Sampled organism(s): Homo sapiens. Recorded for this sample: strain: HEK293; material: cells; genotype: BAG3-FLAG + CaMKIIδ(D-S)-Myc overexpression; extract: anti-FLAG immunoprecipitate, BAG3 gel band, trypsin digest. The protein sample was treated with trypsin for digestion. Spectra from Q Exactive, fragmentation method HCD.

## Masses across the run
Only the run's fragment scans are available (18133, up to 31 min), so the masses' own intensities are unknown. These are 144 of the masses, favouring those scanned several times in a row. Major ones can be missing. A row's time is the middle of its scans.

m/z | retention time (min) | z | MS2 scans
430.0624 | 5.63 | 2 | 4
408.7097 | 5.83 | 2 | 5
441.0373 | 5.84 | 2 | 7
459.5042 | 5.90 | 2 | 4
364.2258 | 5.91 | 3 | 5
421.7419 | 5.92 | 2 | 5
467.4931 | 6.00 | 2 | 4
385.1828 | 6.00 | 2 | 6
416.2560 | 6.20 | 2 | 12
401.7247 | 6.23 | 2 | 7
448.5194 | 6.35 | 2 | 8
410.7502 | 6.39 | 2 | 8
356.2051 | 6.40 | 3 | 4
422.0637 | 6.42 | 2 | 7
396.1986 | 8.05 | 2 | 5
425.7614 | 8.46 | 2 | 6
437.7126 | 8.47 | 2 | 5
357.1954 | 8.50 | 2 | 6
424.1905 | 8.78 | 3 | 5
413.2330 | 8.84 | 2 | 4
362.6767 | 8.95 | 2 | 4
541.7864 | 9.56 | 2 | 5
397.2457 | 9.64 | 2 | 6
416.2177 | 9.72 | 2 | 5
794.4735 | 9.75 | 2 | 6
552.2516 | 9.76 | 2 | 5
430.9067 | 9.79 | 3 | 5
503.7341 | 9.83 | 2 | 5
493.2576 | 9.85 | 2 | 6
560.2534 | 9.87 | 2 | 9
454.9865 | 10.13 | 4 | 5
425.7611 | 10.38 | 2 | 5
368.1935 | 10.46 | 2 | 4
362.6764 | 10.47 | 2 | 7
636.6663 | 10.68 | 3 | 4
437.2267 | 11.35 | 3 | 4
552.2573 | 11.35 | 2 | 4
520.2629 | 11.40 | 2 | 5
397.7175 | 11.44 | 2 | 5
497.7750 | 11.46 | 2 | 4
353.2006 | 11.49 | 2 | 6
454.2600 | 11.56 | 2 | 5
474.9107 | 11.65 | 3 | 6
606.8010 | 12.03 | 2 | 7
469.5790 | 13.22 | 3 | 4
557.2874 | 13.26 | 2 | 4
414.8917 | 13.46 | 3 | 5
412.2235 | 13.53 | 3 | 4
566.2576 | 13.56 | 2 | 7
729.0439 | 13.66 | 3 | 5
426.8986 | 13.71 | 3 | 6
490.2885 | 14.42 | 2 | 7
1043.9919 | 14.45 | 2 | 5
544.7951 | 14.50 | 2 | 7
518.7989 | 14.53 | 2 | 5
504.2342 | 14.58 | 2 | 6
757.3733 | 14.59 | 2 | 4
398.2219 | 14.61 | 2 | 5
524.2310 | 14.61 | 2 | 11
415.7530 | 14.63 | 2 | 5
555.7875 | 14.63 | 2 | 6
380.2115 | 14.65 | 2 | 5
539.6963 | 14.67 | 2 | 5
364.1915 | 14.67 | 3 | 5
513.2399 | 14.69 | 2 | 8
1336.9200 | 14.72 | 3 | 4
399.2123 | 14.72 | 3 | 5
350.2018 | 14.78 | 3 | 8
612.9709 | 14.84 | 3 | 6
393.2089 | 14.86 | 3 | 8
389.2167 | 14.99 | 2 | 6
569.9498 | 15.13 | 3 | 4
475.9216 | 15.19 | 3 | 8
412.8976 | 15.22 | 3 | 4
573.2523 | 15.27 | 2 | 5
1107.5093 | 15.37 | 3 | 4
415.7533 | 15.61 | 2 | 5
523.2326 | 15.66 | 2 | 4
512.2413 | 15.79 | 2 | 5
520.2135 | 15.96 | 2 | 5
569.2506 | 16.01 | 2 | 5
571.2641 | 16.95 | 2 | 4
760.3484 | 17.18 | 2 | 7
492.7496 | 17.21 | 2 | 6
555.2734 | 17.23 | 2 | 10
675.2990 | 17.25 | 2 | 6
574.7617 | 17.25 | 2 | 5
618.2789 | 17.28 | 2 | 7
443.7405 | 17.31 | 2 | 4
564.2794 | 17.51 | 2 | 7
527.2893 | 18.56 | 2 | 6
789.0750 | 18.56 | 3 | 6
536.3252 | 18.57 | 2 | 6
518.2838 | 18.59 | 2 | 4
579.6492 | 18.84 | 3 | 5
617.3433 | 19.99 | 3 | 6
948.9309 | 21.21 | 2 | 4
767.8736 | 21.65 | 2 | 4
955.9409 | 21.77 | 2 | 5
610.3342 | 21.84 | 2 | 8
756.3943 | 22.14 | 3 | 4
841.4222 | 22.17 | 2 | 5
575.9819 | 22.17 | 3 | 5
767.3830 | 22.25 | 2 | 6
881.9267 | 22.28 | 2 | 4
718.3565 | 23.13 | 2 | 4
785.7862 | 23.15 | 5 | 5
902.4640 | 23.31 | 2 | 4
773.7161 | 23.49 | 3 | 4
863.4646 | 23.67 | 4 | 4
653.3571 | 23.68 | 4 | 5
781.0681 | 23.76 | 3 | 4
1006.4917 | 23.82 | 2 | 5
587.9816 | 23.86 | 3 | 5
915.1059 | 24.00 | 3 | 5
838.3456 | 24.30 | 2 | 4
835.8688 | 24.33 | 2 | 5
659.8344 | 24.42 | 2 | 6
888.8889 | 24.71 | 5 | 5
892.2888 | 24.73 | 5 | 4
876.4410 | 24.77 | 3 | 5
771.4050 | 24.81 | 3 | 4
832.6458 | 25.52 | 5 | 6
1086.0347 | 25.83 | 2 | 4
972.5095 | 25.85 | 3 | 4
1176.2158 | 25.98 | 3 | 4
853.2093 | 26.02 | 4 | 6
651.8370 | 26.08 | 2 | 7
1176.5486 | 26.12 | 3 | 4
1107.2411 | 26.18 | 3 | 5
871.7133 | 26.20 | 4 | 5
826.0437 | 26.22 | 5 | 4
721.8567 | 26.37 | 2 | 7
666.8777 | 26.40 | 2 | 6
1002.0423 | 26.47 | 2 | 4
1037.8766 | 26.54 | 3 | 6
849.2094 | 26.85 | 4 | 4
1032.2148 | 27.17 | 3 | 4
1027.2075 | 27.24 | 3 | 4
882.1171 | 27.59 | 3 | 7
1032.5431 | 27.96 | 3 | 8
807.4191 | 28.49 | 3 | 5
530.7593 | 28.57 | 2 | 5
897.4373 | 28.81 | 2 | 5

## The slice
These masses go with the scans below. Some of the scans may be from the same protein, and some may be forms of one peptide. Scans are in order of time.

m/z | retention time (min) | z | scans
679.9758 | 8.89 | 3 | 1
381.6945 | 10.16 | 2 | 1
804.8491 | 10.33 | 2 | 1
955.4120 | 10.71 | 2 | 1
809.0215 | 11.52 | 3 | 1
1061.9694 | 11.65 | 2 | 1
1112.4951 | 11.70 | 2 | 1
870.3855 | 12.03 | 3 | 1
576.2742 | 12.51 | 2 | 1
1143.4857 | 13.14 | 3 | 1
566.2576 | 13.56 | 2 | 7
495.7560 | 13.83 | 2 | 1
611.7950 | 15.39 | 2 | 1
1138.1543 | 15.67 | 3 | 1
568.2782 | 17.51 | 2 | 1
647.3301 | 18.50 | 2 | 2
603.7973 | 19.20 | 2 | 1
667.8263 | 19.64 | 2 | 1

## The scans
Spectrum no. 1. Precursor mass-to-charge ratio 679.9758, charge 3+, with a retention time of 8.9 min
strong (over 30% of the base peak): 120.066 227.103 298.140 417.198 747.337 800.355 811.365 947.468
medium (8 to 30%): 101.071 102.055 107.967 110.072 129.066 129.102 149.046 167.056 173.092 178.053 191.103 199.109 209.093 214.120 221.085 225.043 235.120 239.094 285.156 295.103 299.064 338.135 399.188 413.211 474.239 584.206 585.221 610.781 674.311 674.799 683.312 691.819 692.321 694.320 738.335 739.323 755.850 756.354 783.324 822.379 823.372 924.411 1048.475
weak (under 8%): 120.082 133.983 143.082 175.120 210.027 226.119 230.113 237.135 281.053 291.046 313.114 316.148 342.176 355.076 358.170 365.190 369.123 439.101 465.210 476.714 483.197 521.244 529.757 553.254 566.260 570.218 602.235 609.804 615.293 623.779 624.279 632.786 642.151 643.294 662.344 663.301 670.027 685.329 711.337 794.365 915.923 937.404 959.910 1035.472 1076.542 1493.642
First choice: KNAGNAEDPHTETQQPEAT (90%)
From: BAG family molecular chaperone regulator 3 (BAG3, O95817)
Peak annotations: y(1) = 120.066, y(2) = 191.103, y(4) = 417.198, b(7) = 685.329, b(8) = 800.355, b(12)^2+ = 632.786, b(13)^2+ = 683.312, b(14)^2+ = 747.337, b(15)^2+ = 811.365, b(17)^2+ = 924.411, y(1)-18 = 102.055, y(2)-18 = 173.092, y(4)-18 = 399.188, y(7)-18 = 756.354, y(11)-18^2+ = 610.781, b(2)-17 = 226.119, b(8)-17 = 783.324, b(12)-18^2+ = 623.779, b(13)-17^2+ = 674.799, b(14)-18^2+ = 738.335, internal PEA = 298.140, internal TQQ = 358.170, internal PHTE = 465.210, internal PHTET = 566.260, internal PHTETQ = 694.320, immonium Q = 101.071, immonium H = 110.072, b(12)-18^2+ M+1 = 624.279

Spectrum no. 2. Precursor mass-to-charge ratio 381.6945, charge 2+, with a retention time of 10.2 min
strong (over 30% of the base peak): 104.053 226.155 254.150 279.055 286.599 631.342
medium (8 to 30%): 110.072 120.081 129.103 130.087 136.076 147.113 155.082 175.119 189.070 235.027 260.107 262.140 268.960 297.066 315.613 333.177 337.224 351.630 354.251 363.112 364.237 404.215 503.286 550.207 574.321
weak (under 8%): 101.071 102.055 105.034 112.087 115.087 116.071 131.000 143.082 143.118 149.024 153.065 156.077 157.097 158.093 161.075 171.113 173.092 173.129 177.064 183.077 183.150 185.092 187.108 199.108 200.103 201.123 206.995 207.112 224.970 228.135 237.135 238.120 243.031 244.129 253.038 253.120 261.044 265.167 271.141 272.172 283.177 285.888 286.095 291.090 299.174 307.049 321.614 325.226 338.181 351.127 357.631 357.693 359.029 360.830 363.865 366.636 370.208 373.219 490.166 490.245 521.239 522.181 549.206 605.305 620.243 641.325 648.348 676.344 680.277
First choice: MGAVAADK (99%)
From: BAG family molecular chaperone regulator 3 (BAG3, O95817)
Peak annotations: y(1) = 147.113, y(2) = 262.140, y(3) = 333.177, y(4) = 404.215, y(5) = 503.286, y(6) = 574.321, y(7) = 631.342, b(2) = 189.070, b(3) = 260.107, y(1)-18 = 129.103, y(1)-17 = 130.087, y(2)-18 = 244.129, a(2) = 161.075, internal GAV = 228.135, internal GAVA = 299.174, immonium M = 104.053

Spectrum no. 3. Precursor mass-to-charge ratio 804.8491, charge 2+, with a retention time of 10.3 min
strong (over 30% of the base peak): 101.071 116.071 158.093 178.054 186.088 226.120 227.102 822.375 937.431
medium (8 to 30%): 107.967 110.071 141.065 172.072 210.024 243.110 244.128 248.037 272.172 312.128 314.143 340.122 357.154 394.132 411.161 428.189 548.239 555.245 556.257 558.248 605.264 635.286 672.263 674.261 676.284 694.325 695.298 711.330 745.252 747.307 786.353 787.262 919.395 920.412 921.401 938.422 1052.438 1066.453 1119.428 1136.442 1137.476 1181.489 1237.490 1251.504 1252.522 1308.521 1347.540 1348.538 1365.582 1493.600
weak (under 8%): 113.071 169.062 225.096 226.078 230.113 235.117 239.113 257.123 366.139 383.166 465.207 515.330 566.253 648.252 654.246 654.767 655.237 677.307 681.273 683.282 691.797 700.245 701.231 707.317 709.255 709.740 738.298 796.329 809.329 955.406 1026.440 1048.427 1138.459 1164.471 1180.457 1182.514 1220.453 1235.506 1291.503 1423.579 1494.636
First choice: NAGNAEDPHTETQQP (99%)
From: BAG family molecular chaperone regulator 3 (BAG3, O95817)
Peak annotations: y(1) = 116.071, y(2) = 244.128, y(8) = 937.431, y(9) = 1052.438, y(10) = 1181.489, y(11) = 1252.522, y(13) = 1423.579, y(14) = 1494.636, b(2) = 186.088, b(3) = 243.110, b(4) = 357.154, b(5) = 428.189, b(7) = 672.263, b(11) = 1136.442, b(12) = 1237.490, b(13) = 1365.582, b(13)^2+ = 683.282, b(14) = 1493.600, b(14)^2+ = 747.307, y(2)-17 = 227.102, y(7)-18 = 822.375, y(8)-17 = 920.412, y(10)-17 = 1164.471, y(11)-17 = 1235.506, b(2)-17 = 169.062, b(3)-18 = 225.096, b(3)-17 = 226.078, b(4)-17 = 340.122, b(5)-17 = 411.161, b(7)-18 = 654.246, b(7)-17 = 655.237, b(11)-17 = 1119.428, b(12)-17 = 1220.453, b(13)-18 = 1347.540, b(13)-17 = 1348.538, b(14)-18^2+ = 738.298, a(2) = 158.093, precursor-17^2+ = 796.329, internal GN = 172.072, internal TQ = 230.113, internal PH = 235.117, internal HT = 239.113, internal QQ = 257.123, internal AGNA = 314.143, internal PHTE = 465.207, internal PHTET = 566.253, immonium Q = 101.071, immonium H = 110.071

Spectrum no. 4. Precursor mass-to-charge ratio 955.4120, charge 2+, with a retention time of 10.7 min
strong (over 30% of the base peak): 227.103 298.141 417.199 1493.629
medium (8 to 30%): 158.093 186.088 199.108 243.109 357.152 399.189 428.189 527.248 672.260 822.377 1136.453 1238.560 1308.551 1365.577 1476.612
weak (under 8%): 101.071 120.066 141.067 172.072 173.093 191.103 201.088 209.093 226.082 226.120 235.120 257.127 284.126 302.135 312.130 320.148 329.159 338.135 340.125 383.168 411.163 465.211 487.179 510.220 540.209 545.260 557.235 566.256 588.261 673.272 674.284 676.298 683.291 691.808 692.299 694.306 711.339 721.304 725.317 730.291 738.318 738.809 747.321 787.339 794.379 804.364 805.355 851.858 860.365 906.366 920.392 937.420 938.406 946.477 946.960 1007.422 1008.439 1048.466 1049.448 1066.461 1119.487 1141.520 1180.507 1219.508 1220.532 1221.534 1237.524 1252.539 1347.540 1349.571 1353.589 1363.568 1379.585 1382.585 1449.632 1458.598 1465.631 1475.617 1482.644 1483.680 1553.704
Compared with scan 1, the neutral mass is about 128.10 Da lighter. The peaks in common include scan 1's y(1), y(2) and y(4). Moved by the same mass, divided by the ion's charge: that scan's b(7) to 557.235 (b(6) here), b(8) to 672.260 (b(7) here), b(14)^2+ to 683.291 (b(13)^2+ here), b(15)^2+ to 747.321 (b(14)^2+ here), b(17)^2+ to 860.365 (b(16)^2+ here).
First choice: NAGNAEDPHTETQQPEAT (99%)
From: BAG family molecular chaperone regulator 3 (BAG3, O95817)
Peak annotations: y(1) = 120.066, y(2) = 191.103, y(3) = 320.148, y(4) = 417.199, y(5) = 545.260, y(10) = 1141.520, y(11) = 1238.560, y(12) = 1353.589, y(13) = 1482.644, b(2) = 186.088, b(3) = 243.109, b(4) = 357.152, b(5) = 428.189, b(6) = 557.235, b(7) = 672.260, b(9) = 906.366, b(10) = 1007.422, b(11) = 1136.453, b(12) = 1237.524, b(13) = 1365.577, b(13)^2+ = 683.291, b(14) = 1493.629, b(14)^2+ = 747.321, b(16)^2+ = 860.365, y(2)-18 = 173.093, y(3)-18 = 302.135, y(4)-18 = 399.189, y(5)-18 = 527.248, y(11)-17 = 1221.534, y(13)-17 = 1465.631, b(3)-17 = 226.082, b(4)-17 = 340.125, b(5)-17 = 411.163, b(6)-17 = 540.209, b(12)-18 = 1219.508, b(13)-18 = 1347.540, b(13)-18^2+ = 674.284, b(14)-18 = 1475.617, b(14)-17 = 1476.612, b(14)-18^2+ = 738.318, b(14)-17^2+ = 738.809, b(15)-17^2+ = 787.339, b(16)-17^2+ = 851.858, a(2) = 158.093, a(4) = 329.159, internal GN = 172.072, internal PE-28 = 199.108, internal AE = 201.088, internal PE-18 = 209.093, internal QP = 226.120, internal PE = 227.103, internal PH = 235.120, internal QQ = 257.127, internal PEA = 298.141, internal PHTE = 465.211, internal PHTET = 566.256, immonium Q = 101.071

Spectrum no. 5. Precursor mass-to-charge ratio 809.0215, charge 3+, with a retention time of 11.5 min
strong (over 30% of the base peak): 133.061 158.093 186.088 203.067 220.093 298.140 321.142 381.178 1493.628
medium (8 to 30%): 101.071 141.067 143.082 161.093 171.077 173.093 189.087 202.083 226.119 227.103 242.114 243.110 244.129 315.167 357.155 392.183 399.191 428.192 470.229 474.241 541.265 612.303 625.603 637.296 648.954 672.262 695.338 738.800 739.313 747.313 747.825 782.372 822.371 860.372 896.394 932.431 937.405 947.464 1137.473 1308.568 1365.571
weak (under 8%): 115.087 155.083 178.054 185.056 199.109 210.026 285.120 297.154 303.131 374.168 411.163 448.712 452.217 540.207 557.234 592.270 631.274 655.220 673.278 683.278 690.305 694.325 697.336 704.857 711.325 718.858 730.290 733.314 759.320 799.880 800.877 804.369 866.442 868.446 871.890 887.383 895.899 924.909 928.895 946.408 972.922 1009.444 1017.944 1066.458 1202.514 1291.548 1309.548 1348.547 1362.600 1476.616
Relative to scan 4, the neutral mass is about 515.23 Da heavier. Shared peaks include scan 4's b(4), b(5), b(6), b(7), b(13), b(14), b(14)^2+ and b(16)^2+. Shifted by that mass: that scan's y(4) to 932.431 (y(10) here).
First choice: NAGNAEDPHTETQQPEATAAATSN (99%)
From: BAG family molecular chaperone regulator 3 (BAG3, O95817)
Peak annotations: y(1) = 133.061, y(2) = 220.093, y(3) = 321.142, y(4) = 392.183, y(10) = 932.431, b(2) = 186.088, b(3) = 243.110, b(4) = 357.155, b(5) = 428.192, b(6) = 557.234, b(7) = 672.262, b(13) = 1365.571, b(14) = 1493.628, b(14)^2+ = 747.313, b(16)^2+ = 860.372, b(18)^2+ = 946.408, y(2)-18 = 202.083, y(2)-17 = 203.067, y(3)-18 = 303.131, y(4)-18 = 374.168, b(5)-17 = 411.163, b(6)-17 = 540.207, b(13)-17 = 1348.547, b(14)-17 = 1476.616, b(14)-17^2+ = 738.800, b(17)-17^2+ = 887.383, b(18)-18^2+ = 937.405, b(19)-18^2+ = 972.922, a(2) = 158.093, internal AA-28 = 115.087, internal AA = 143.082, internal AT-18 = 155.083, internal TS-28 = 161.093, internal TS-18 = 171.077, internal AT = 173.093, internal TS = 189.087, internal PE-28 = 199.109, internal QP = 226.119, internal PE = 227.103, internal ATA = 244.129, internal PEA = 298.140, internal ATAA = 315.167, internal PEAT = 399.191, internal PEATA = 470.229, internal PEATAA = 541.265, immonium Q = 101.071

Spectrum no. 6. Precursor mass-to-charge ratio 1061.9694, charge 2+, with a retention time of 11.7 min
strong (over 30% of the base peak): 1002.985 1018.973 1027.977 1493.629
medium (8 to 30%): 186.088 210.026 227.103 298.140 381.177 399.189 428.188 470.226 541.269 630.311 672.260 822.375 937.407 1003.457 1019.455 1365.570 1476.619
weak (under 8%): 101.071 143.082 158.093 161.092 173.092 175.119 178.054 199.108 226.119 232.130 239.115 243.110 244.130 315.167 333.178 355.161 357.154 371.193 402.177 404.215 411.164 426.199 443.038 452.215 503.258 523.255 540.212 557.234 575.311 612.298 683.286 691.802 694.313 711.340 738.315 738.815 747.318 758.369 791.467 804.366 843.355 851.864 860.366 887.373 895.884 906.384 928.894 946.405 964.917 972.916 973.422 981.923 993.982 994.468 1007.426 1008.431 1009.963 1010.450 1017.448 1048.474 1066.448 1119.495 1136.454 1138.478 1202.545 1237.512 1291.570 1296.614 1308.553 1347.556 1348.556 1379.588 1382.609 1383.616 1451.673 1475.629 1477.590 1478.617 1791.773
Relative to scan 4, this peptide measures about 213.11 Da heavier. Shared peaks include that scan's b(10), b(11), b(12), b(13), b(13)^2+, b(14), b(14)^2+ and b(16)^2+. Shifted by that mass: that scan's y(1) to 333.178 (y(4) here), y(2) to 404.215 (y(5) here), y(4) to 630.311 (y(7) here), y(5) to 758.369 (y(8) here), y(11) to 1451.673 (y(14) here).
First choice: NAGNAEDPHTETQQPEATAAA (99%)
From: BAG family molecular chaperone regulator 3 (BAG3, O95817)
Peak annotations: y(2) = 161.092, y(3) = 232.130, y(4) = 333.178, y(5) = 404.215, y(7) = 630.311, y(8) = 758.369, y(14) = 1451.673, b(2) = 186.088, b(3) = 243.110, b(4) = 357.154, b(5) = 428.188, b(6) = 557.234, b(7) = 672.260, b(10) = 1007.426, b(11) = 1136.454, b(12) = 1237.512, b(13) = 1365.570, b(13)^2+ = 683.286, b(14) = 1493.629, b(14)^2+ = 747.318, b(16)^2+ = 860.366, b(17)^2+ = 895.884, b(18)^2+ = 946.405, b(19)^2+ = 981.923, b(20)^2+ = 1017.448, y(2)-18 = 143.082, y(4)-18 = 315.167, y(7)-18 = 612.298, b(5)-17 = 411.164, b(6)-17 = 540.212, b(13)-18 = 1347.556, b(13)-17 = 1348.556, b(14)-18 = 1475.629, b(14)-18^2+ = 738.315, b(17)-17^2+ = 887.373, b(18)-18^2+ = 937.407, b(19)-18^2+ = 972.916, b(19)-17^2+ = 973.422, b(20)-18^2+ = 1008.431, a(2) = 158.093, internal ATA-18 = 226.119, internal ATA = 244.130, internal PEA = 298.140, internal QPE = 355.161, internal PEAT = 399.189, internal QPEA = 426.199, internal PEATA = 470.226, internal PHTETQ = 694.313, immonium Q = 101.071, b(14)-18^2+ M+1 = 738.815

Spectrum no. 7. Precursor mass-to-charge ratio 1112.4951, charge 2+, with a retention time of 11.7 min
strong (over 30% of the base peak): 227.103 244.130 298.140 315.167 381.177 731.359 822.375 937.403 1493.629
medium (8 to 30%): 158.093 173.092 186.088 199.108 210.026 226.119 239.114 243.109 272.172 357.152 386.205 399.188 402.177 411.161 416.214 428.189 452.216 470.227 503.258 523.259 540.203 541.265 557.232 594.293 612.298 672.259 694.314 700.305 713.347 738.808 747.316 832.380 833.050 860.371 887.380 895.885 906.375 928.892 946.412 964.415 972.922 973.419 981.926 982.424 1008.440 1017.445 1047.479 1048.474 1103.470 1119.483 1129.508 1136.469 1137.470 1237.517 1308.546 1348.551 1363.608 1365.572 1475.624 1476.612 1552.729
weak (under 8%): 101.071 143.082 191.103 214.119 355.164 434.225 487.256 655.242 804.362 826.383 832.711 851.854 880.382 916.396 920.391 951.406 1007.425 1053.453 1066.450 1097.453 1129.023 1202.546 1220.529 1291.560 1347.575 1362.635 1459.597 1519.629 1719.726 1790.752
Against scan 6, the neutral mass is about 101.05 Da heavier. The peaks in common include scan 6's b(13), b(14), b(14)^2+, b(16)^2+, b(17)^2+, b(18)^2+, b(19)^2+ and b(20)^2+. Shifted by that mass: scan 6's y(4) to 434.225 (y(5) here), y(7) to 731.359 (y(8) here), y(14) to 1552.729 (y(15) here).
First choice: NAGNAEDPHTETQQPEATAAAT (99%)
From: BAG family molecular chaperone regulator 3 (BAG3, O95817)
Peak annotations: y(2) = 191.103, y(5) = 434.225, y(8) = 731.359, y(15) = 1552.729, b(2) = 186.088, b(3) = 243.109, b(4) = 357.152, b(5) = 428.189, b(6) = 557.232, b(7) = 672.259, b(9) = 906.375, b(10) = 1007.425, b(11) = 1136.469, b(12) = 1237.517, b(13) = 1365.572, b(14) = 1493.629, b(14)^2+ = 747.316, b(16) = 1719.726, b(16)^2+ = 860.371, b(17) = 1790.752, b(17)^2+ = 895.885, b(18)^2+ = 946.412, b(19)^2+ = 981.926, b(20)^2+ = 1017.445, y(2)-18 = 173.092, y(3)-18 = 244.130, y(4)-18 = 315.167, y(5)-18 = 416.214, y(6)-18 = 487.256, y(8)-18 = 713.347, b(5)-17 = 411.161, b(6)-17 = 540.203, b(13)-17 = 1348.551, b(14)-18 = 1475.624, b(14)-17 = 1476.612, b(14)-17^2+ = 738.808, b(16)-17^2+ = 851.854, b(17)-17^2+ = 887.380, b(18)-18^2+ = 937.403, b(19)-18^2+ = 972.922, b(19)-17^2+ = 973.419, b(20)-18^2+ = 1008.440, a(2) = 158.093, internal AA = 143.082, internal PE-28 = 199.108, internal AAA = 214.119, internal QP = 226.119, internal PE = 227.103, internal HT = 239.114, internal PEA = 298.140, internal QPE = 355.164, internal PEAT = 399.188, internal PEATA = 470.227, internal PEATAA = 541.265, internal PHTETQ = 694.314, immonium Q = 101.071, b(19)^2+ M+1 = 982.424, b(11) M+1 = 1137.470

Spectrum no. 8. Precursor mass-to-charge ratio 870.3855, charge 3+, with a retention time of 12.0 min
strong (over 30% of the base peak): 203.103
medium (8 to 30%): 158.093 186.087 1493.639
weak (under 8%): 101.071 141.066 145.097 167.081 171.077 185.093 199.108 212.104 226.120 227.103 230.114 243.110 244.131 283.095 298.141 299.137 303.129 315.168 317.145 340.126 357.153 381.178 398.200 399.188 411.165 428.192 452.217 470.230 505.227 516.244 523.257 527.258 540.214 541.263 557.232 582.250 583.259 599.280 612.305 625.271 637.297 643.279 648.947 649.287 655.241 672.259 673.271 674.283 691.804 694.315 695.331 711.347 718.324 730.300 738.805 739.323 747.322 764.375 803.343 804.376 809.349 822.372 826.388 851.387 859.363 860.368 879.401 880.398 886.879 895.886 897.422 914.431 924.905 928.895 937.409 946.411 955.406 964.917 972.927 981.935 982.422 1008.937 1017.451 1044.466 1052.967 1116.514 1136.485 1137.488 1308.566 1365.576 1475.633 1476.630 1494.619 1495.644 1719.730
Compared with scan 5, the neutral mass is about 184.09 Da heavier. Shared peaks include scan 5's b(5), b(6), b(7), b(13), b(14), b(14)^2+, b(16)^2+ and b(18)^2+. Shifted by that mass: that scan's y(1) to 317.145 (y(3) here), y(3) to 505.227 (y(5) here), y(10) to 1116.514 (y(12) here).
First choice: NAGNAEDPHTETQQPEATAAATSNPS (99%)
From: BAG family molecular chaperone regulator 3 (BAG3, O95817)
Peak annotations: y(2) = 203.103, y(3) = 317.145, y(5) = 505.227, y(12) = 1116.514, b(2) = 186.087, b(3) = 243.110, b(4) = 357.153, b(5) = 428.192, b(6) = 557.232, b(7) = 672.259, b(13) = 1365.576, b(14) = 1493.639, b(14)^2+ = 747.322, b(16) = 1719.730, b(16)^2+ = 860.368, b(17)^2+ = 895.886, b(18)^2+ = 946.411, b(19)^2+ = 981.935, b(20)^2+ = 1017.451, b(21)^2+ = 1052.967, y(2)-18 = 185.093, y(3)-18 = 299.137, b(4)-17 = 340.126, b(5)-17 = 411.165, b(6)-17 = 540.214, b(7)-17 = 655.241, b(13)-18^2+ = 674.283, b(14)-18 = 1475.633, b(14)-17^2+ = 738.805, b(17)-18^2+ = 886.879, b(18)-18^2+ = 937.409, b(19)-18^2+ = 972.927, b(20)-17^2+ = 1008.937, b(21)-17^2+ = 1044.466, a(2) = 158.093, internal PE-28 = 199.108, internal NP = 212.104, internal QP = 226.120, internal PE = 227.103, internal TQ = 230.114, internal ATA = 244.131, internal PEA = 298.141, internal TSN = 303.129, internal ATAA = 315.168, internal PEAT = 399.188, internal PEATA = 470.230, internal PEATAA = 541.263, internal PHTETQ = 694.315, immonium Q = 101.071, b(14)-18 M+1 = 1476.630

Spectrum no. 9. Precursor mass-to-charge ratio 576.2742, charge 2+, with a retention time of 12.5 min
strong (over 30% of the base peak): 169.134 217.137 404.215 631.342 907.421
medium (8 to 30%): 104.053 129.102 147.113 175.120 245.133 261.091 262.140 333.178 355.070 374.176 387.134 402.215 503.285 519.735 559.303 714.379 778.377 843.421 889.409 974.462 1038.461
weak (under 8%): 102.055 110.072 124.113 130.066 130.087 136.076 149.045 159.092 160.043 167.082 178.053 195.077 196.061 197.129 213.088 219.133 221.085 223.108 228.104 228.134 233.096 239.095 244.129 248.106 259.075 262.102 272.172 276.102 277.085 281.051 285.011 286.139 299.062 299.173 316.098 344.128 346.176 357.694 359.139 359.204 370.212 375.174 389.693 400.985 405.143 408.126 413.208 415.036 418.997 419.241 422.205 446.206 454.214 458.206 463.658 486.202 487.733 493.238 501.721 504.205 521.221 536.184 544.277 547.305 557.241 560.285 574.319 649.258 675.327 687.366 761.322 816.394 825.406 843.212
Against scan 2, the neutral mass is about 389.16 Da heavier. Recurring here: that scan's y(1), y(2), y(3), y(4), y(5), y(6) and y(7).
First choice: IMEM(+15.99)GAVAADK (99%)
From: BAG family molecular chaperone regulator 3 (BAG3, O95817)
Peak annotations: y(1) = 147.113, y(2) = 262.140, y(3) = 333.178, y(4) = 404.215, y(5) = 503.285, y(6) = 574.319, y(7) = 631.342, y(8) = 778.377, y(8)^2+ = 389.693, y(9) = 907.421, y(9)^2+ = 454.214, y(10) = 1038.461, y(10)^2+ = 519.735, b(2) = 245.133, b(3) = 374.176, y(1)-18 = 129.102, y(1)-17 = 130.087, y(2)-18 = 244.129, y(8)-64 = 714.379, y(8)-64^2+ = 357.694, y(9)-64 = 843.421, y(9)-18 = 889.409, y(10)-64 = 974.462, y(10)-64^2+ = 487.733, a(2) = 217.137, precursor-64^2+ = 544.277, internal GAV = 228.134, internal ME-28 = 233.096, internal EM(+15.99)-18 = 259.075, internal ME = 261.091, internal M(+15.99)GA = 276.102, internal EM(+15.99) = 277.085, internal GAVA = 299.173, internal EM(+15.99)GA = 405.143, internal MEM(+15.99) = 408.126, immonium E = 102.055, immonium M = 104.053

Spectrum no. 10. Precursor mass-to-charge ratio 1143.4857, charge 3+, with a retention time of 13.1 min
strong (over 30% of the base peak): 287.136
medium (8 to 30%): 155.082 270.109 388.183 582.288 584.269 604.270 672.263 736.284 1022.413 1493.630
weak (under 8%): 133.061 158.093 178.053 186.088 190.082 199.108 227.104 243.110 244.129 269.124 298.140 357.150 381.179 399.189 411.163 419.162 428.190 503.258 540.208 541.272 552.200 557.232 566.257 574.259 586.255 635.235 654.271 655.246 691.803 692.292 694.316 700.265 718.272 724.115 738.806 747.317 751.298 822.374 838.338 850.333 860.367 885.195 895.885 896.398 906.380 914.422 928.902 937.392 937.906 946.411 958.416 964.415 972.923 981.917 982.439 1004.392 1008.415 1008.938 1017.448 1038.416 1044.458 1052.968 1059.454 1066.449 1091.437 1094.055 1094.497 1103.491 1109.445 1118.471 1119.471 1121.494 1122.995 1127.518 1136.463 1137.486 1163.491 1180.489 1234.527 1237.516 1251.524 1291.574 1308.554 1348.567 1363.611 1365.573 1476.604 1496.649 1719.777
Compared with scan 8, the neutral mass is about 819.30 Da heavier. Shared peaks include scan 8's b(13), b(14), b(14)^2+, b(16)^2+, b(17)^2+, b(18)^2+, b(20)^2+ and b(21)^2+. Moved by the same mass: that scan's y(2) to 1022.413 (y(10) here).
First choice: NAGNAEDPHTETQQPEATAAATSNPSSM(+15.99)TDTPGN (98%)
From: BAG family molecular chaperone regulator 3 (BAG3, O95817)
Peak annotations: y(1) = 133.061, y(2) = 190.082, y(3) = 287.136, y(4) = 388.183, y(7) = 751.298, y(10) = 1022.413, b(2) = 186.088, b(3) = 243.110, b(4) = 357.150, b(5) = 428.190, b(6) = 557.232, b(7) = 672.263, b(9) = 906.380, b(11) = 1136.463, b(12) = 1237.516, b(13) = 1365.573, b(14) = 1493.630, b(14)^2+ = 747.317, b(16)^2+ = 860.367, b(17)^2+ = 895.885, b(18)^2+ = 946.411, b(20)^2+ = 1017.448, b(21)^2+ = 1052.968, b(22)^2+ = 1103.491, y(3)-18 = 269.124, y(3)-17 = 270.109, y(10)-64 = 958.416, b(5)-17 = 411.163, b(6)-17 = 540.208, b(14)-17 = 1476.604, b(14)-17^2+ = 738.806, b(19)-18^2+ = 972.923, b(20)-17^2+ = 1008.938, b(21)-17^2+ = 1044.458, a(2) = 158.093, precursor-18^3+ = 1137.486, internal PG = 155.082, internal TP = 199.108, internal PE = 227.104, internal ATA = 244.129, internal PEA = 298.140, internal PEAT = 399.189, internal PSSM(+15.99) = 419.162, internal PHTET = 566.257, internal PSSM(+15.99)TD = 635.235, internal PHTETQ = 694.316

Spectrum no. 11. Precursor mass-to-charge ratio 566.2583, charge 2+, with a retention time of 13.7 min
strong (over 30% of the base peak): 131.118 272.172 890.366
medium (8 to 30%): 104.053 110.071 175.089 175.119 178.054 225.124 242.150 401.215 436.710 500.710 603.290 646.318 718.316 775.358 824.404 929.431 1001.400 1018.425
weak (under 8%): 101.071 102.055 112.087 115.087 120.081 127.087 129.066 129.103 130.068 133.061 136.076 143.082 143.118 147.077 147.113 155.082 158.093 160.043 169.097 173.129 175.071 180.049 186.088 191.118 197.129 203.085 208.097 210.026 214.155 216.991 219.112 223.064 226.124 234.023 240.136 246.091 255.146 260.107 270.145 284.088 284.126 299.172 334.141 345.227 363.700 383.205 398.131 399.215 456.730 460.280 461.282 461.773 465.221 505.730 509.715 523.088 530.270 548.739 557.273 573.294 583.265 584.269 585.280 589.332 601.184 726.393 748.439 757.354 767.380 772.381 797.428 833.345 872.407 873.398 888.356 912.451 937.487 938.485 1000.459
First choice: MAGPEGEDLGR (99%)
From: AP-5 complex subunit beta-1 (AP5B1, Q2VPB7)
Peak annotations: y(1) = 175.119, y(3) = 345.227, y(6) = 646.318, y(7) = 775.358, y(8) = 872.407, y(8)^2+ = 436.710, y(9) = 929.431, y(9)^2+ = 465.221, y(10) = 1000.459, b(2) = 203.085, b(3) = 260.107, y(1)-17 = 158.093, y(7)-18 = 757.354, a(2) = 175.089, immonium E = 102.055, immonium M = 104.053, immonium R-17 = 112.087

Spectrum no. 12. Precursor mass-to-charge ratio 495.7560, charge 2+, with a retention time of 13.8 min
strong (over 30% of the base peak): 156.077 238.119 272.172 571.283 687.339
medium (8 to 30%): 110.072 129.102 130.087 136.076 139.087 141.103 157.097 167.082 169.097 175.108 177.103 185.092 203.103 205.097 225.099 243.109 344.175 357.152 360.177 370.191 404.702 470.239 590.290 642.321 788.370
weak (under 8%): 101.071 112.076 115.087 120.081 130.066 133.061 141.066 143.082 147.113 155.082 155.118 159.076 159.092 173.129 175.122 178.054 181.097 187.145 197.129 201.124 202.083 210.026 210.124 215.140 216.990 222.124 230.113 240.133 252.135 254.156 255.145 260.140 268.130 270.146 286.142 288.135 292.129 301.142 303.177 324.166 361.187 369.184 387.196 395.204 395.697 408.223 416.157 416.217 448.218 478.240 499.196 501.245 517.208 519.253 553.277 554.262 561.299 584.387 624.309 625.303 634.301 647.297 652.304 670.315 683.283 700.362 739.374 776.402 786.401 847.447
First choice: GFVPASEQR (99%)
From: AP-5 complex subunit beta-1 (AP5B1, Q2VPB7)
Peak annotations: y(1) = 175.122, y(2) = 303.177, y(4) = 519.253, y(5) = 590.290, y(6) = 687.339, y(6)^2+ = 344.175, y(7) = 786.401, b(2) = 205.097, y(4)-18 = 501.245, b(7)-18 = 670.315, a(2) = 177.103, immonium Q = 101.071, immonium F = 120.081

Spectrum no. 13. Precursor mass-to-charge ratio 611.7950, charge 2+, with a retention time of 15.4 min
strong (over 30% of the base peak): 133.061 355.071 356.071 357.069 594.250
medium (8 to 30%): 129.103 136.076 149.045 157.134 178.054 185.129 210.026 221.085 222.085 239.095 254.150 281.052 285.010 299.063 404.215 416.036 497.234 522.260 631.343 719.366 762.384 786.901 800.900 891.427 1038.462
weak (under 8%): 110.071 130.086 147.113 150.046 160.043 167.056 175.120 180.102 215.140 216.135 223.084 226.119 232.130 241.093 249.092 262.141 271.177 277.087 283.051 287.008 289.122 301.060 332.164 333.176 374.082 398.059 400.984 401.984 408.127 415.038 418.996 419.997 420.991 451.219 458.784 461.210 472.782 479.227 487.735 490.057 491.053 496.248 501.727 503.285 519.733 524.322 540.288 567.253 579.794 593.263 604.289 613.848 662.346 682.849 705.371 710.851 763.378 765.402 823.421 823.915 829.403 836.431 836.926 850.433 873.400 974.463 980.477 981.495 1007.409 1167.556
Compared with scan 9, this peptide measures about 71.04 Da heavier. Recurring here: scan 9's y(1), y(2), y(3), y(4), y(5), y(7), y(10) and y(10)^2+.
First choice: AIM(+15.99)EMGAVAADK (90%)
From: BAG family molecular chaperone regulator 3 (BAG3, O95817)
Peak annotations: y(1) = 147.113, y(2) = 262.141, y(3) = 333.176, y(4) = 404.215, y(5) = 503.285, y(7) = 631.343, y(8) = 762.384, y(9) = 891.427, y(10) = 1038.462, y(10)^2+ = 519.733, b(2) = 185.129, b(3) = 332.164, b(4) = 461.210, y(1)-18 = 129.103, y(1)-17 = 130.086, y(10)-64 = 974.463, y(10)-64^2+ = 487.735, a(2) = 157.134, precursor-64^2+ = 579.794

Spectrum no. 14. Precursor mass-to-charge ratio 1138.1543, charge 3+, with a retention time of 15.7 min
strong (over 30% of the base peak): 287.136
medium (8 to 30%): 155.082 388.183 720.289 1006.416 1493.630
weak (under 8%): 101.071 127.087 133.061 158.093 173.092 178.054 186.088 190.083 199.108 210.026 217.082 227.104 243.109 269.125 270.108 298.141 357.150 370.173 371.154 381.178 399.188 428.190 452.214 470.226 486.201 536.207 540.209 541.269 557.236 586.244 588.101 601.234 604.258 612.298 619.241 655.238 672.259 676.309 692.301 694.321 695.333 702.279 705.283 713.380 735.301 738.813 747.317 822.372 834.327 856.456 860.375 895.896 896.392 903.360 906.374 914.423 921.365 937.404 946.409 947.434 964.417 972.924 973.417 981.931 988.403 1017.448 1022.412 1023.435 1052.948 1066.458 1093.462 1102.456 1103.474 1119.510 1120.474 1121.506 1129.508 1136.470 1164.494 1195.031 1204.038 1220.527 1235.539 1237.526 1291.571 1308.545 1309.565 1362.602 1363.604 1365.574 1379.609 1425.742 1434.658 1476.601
Relative to scan 10, the neutral mass is about 15.99 Da lighter. The peaks in common include scan 10's b(17)^2+, b(18)^2+, b(20)^2+, b(22)^2+, y(1), y(2), y(3) and y(4). Shifted by that mass: that scan's y(7) to 735.301, y(10) to 1006.416.
First choice: NAGNAEDPHTETQQPEATAAATSNPSSMTDTPGN (99%)
From: BAG family molecular chaperone regulator 3 (BAG3, O95817)
Peak annotations: y(1) = 133.061, y(2) = 190.083, y(3) = 287.136, y(4) = 388.183, y(6) = 604.258, y(7) = 735.301, y(10) = 1006.416, y(11) = 1120.474, y(13) = 1308.545, b(2) = 186.088, b(3) = 243.109, b(4) = 357.150, b(5) = 428.190, b(6) = 557.236, b(7) = 672.259, b(9) = 906.374, b(11) = 1136.470, b(12) = 1237.526, b(13) = 1365.574, b(14) = 1493.630, b(14)^2+ = 747.317, b(16)^2+ = 860.375, b(17)^2+ = 895.896, b(18)^2+ = 946.409, b(19)^2+ = 981.931, b(20)^2+ = 1017.448, b(22)^2+ = 1103.474, b(24)^2+ = 1204.038, y(3)-18 = 269.125, y(3)-17 = 270.108, y(4)-18 = 370.173, y(4)-17 = 371.154, y(6)-18 = 586.244, y(10)-18 = 988.403, y(11)-18 = 1102.456, y(27)-17^2+ = 1362.602, b(6)-17 = 540.209, b(7)-17 = 655.238, b(14)-17 = 1476.601, b(14)-17^2+ = 738.813, b(18)-18^2+ = 937.404, b(19)-18^2+ = 972.924, b(19)-17^2+ = 973.417, b(24)-18^2+ = 1195.031, a(2) = 158.093, internal PG-28 = 127.087, internal PG = 155.082, internal AT = 173.092, internal TP = 199.108, internal TD = 217.082, internal PE = 227.104, internal PEA = 298.141, internal PEAT = 399.188, internal PEATA = 470.226, internal PSSMTD = 619.241, internal PHTETQ = 694.321, immonium Q = 101.071, b(17)^2+ M+1 = 896.392

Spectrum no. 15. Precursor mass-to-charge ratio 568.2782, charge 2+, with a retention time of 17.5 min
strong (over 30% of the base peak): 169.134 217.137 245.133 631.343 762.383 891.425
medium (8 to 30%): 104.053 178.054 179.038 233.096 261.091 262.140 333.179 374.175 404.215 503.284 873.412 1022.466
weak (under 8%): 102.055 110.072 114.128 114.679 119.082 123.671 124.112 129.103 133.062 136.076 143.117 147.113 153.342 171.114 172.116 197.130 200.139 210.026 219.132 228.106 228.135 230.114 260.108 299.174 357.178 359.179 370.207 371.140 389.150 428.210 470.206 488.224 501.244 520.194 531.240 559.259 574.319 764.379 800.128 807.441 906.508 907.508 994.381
Compared with scan 9, this peptide measures about 15.99 Da lighter. Shared peaks include that scan's b(3), y(1), y(2), y(3), y(4), y(5), y(6) and y(7). Shifted by that mass: scan 9's y(8) to 762.383, y(9) to 891.425, y(10) to 1022.466.
First choice: IMEMGAVAADK (99%)
From: BAG family molecular chaperone regulator 3 (BAG3, O95817)
Peak annotations: y(1) = 147.113, y(2) = 262.140, y(3) = 333.179, y(4) = 404.215, y(5) = 503.284, y(6) = 574.319, y(7) = 631.343, y(8) = 762.383, y(9) = 891.425, y(10) = 1022.466, b(2) = 245.133, b(3) = 374.175, y(1)-18 = 129.103, y(9)-18 = 873.412, a(2) = 217.137, internal AV-28 = 143.117, internal AV = 171.114, internal GAV = 228.135, internal ME-28 = 233.096, internal MGA = 260.108, internal ME = 261.091, internal GAVA = 299.174, internal VAAD = 357.178, internal MGAV = 359.179, internal EMGA = 389.150, immonium E = 102.055, immonium M = 104.053

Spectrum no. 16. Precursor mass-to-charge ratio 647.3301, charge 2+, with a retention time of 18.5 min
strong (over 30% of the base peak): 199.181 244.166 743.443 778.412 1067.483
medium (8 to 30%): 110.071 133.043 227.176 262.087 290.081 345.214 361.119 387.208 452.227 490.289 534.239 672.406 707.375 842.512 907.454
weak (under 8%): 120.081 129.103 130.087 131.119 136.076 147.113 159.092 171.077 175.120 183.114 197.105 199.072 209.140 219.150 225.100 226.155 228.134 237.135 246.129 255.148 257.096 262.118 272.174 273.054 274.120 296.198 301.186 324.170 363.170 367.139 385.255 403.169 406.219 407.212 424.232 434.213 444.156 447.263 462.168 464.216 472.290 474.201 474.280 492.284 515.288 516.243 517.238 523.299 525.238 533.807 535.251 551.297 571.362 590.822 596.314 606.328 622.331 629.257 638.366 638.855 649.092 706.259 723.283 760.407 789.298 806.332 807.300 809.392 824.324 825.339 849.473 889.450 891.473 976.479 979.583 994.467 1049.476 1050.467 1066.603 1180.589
First choice: LIC(+57.02)EATNFTPK (99%)
Peak annotations: y(1) = 147.113, y(2) = 244.166, y(3) = 345.214, y(4) = 492.284, y(5) = 606.328, y(6) = 707.375, y(7) = 778.412, y(8) = 907.454, y(9) = 1067.483, b(2) = 227.176, b(3) = 387.208, y(1)-18 = 129.103, y(1)-17 = 130.087, y(2)-18 = 226.155, y(7)-18 = 760.407, y(8)-18 = 889.450, y(9)-18 = 1049.476, y(9)-17 = 1050.467, y(9)-18^2+ = 525.238, a(2) = 199.181, internal C(+57.02)E-28 = 262.087, internal NF = 262.118, internal C(+57.02)E = 290.081, internal C(+57.02)EA = 361.119, internal TNF = 363.170, internal IC(+57.02)E = 403.169, internal C(+57.02)EAT = 462.168, internal TNFT = 464.216, internal IC(+57.02)EA = 474.201, immonium F = 120.081, immonium C(cam) = 133.043

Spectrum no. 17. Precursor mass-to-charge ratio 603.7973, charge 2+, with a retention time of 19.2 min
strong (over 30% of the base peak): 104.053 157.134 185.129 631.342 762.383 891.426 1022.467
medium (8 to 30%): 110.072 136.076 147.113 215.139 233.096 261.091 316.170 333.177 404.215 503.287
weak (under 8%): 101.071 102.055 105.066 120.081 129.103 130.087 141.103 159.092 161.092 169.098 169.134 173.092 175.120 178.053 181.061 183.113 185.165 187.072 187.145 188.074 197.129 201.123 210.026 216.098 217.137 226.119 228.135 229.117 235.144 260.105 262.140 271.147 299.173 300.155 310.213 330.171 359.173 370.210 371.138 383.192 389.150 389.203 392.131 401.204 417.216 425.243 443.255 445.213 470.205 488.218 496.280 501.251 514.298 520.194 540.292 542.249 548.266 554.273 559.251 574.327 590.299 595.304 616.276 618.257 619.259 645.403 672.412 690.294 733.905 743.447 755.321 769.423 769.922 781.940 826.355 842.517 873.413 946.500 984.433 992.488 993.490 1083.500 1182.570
Relative to scan 13, this peptide measures about 16.00 Da lighter. Shared peaks include that scan's y(1), y(2), y(3), y(4), y(5), y(7), y(8) and y(9). Shifted by that mass: scan 13's b(3) to 316.170, b(4) to 445.213, y(10) to 1022.467.
First choice: AIMEMGAVAADK (99%)
From: BAG family molecular chaperone regulator 3 (BAG3, O95817)
Peak annotations: y(1) = 147.113, y(2) = 262.140, y(3) = 333.177, y(4) = 404.215, y(5) = 503.287, y(6) = 574.327, y(7) = 631.342, y(8) = 762.383, y(9) = 891.426, y(10) = 1022.467, b(2) = 185.129, b(3) = 316.170, b(4) = 445.213, y(1)-18 = 129.103, y(1)-17 = 130.087, y(9)-18 = 873.413, a(2) = 157.134, a(4) = 417.216, internal AD = 187.072, internal GAV = 228.135, internal ME-28 = 233.096, internal MGA = 260.105, internal ME = 261.091, internal GAVA = 299.173, internal MGAV = 359.173, internal EMGA = 389.150, internal MEM = 392.131, immonium E = 102.055, immonium M = 104.053

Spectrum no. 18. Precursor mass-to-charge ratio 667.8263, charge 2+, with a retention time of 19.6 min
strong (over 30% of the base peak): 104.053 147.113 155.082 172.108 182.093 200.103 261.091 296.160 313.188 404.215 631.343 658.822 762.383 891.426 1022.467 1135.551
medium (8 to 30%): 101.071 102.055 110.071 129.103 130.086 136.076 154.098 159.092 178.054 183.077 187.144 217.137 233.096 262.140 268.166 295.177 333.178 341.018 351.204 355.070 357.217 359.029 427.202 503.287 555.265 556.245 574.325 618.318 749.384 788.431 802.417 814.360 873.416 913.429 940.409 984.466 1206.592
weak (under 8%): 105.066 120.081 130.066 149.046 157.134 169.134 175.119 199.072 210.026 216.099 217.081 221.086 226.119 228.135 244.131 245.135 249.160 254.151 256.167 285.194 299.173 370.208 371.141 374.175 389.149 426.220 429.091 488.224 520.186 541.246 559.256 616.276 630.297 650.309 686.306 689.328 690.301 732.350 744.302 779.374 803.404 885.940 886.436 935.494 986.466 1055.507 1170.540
Relative to scan 17, the neutral mass is about 128.06 Da heavier. Shared peaks include scan 17's y(3), y(4), y(5), y(6), y(7), y(8), y(9) and y(10). Moved by the same mass: scan 17's b(2) to 313.188 (b(3) here).
First choice: QAIMEMGAVAADK (99%)
From: BAG family molecular chaperone regulator 3 (BAG3, O95817)
Peak annotations: y(1) = 147.113, y(2) = 262.140, y(3) = 333.178, y(4) = 404.215, y(5) = 503.287, y(6) = 574.325, y(7) = 631.343, y(8) = 762.383, y(9) = 891.426, y(10) = 1022.467, y(11) = 1135.551, y(12) = 1206.592, b(2) = 200.103, b(3) = 313.188, y(1)-18 = 129.103, y(1)-17 = 130.086, y(2)-18 = 244.131, y(9)-18 = 873.416, b(2)-18 = 182.093, b(2)-17 = 183.077, b(3)-18 = 295.177, b(3)-17 = 296.160, b(4)-18 = 426.220, b(4)-17 = 427.202, b(5)-18 = 555.265, b(5)-17 = 556.245, b(6)-18 = 686.306, b(7)-17 = 744.302, b(8)-18 = 814.360, b(9)-18 = 913.429, b(10)-18 = 984.466, b(11)-18 = 1055.507, b(12)-18 = 1170.540, a(1) = 101.071, a(2) = 172.108, a(3) = 285.194, precursor-18^2+ = 658.822, internal GAV = 228.135, internal ME-28 = 233.096, internal ME = 261.091, internal GAVA = 299.173, internal IME = 374.175, internal EMGA = 389.149, immonium E = 102.055, immonium M = 104.053

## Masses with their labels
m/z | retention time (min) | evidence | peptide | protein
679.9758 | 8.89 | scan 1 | KNAGNAEDPHTETQQPEAT | BAG3
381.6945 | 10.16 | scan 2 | MGAVAADK | BAG3
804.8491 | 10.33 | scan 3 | NAGNAEDPHTETQQP | BAG3
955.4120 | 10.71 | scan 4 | NAGNAEDPHTETQQPEAT | BAG3
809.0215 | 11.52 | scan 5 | NAGNAEDPHTETQQPEATAAATSN | BAG3
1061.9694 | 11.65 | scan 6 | NAGNAEDPHTETQQPEATAAA | BAG3
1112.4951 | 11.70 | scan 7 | NAGNAEDPHTETQQPEATAAAT | BAG3
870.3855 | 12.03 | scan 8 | NAGNAEDPHTETQQPEATAAATSNPS | BAG3
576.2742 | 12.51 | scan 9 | IMEM(+15.99)GAVAADK | BAG3
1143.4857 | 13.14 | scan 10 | NAGNAEDPHTETQQPEATAAATSNPSSM(+15.99)TDTPGN | BAG3
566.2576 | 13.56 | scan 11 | MAGPEGEDLGR | AP5B1
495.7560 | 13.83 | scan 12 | GFVPASEQR | AP5B1
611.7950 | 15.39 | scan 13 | AIM(+15.99)EMGAVAADK | BAG3
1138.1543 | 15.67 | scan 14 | NAGNAEDPHTETQQPEATAAATSNPSSMTDTPGN | BAG3
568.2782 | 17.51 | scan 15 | IMEMGAVAADK | BAG3
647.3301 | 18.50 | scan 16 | LIC(+57.02)EATNFTPK | -
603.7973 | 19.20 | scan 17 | AIMEMGAVAADK | BAG3
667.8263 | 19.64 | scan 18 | QAIMEMGAVAADK | BAG3

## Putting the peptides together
- Scans 1, 2, 3, 4, 5, 6, 7, 8, 9, 10, 13, 14, 15, 17 and 18: 12 peptides of BAG family molecular chaperone regulator 3 (BAG3, O95817). These scans cover residues 522-534 and 537-571 of its 575 residues.
- Scans 11 and 12: 2 peptides of AP-5 complex subunit beta-1 (AP5B1, Q2VPB7). These scans cover residues 24-34 and 136-144 of its 878 residues.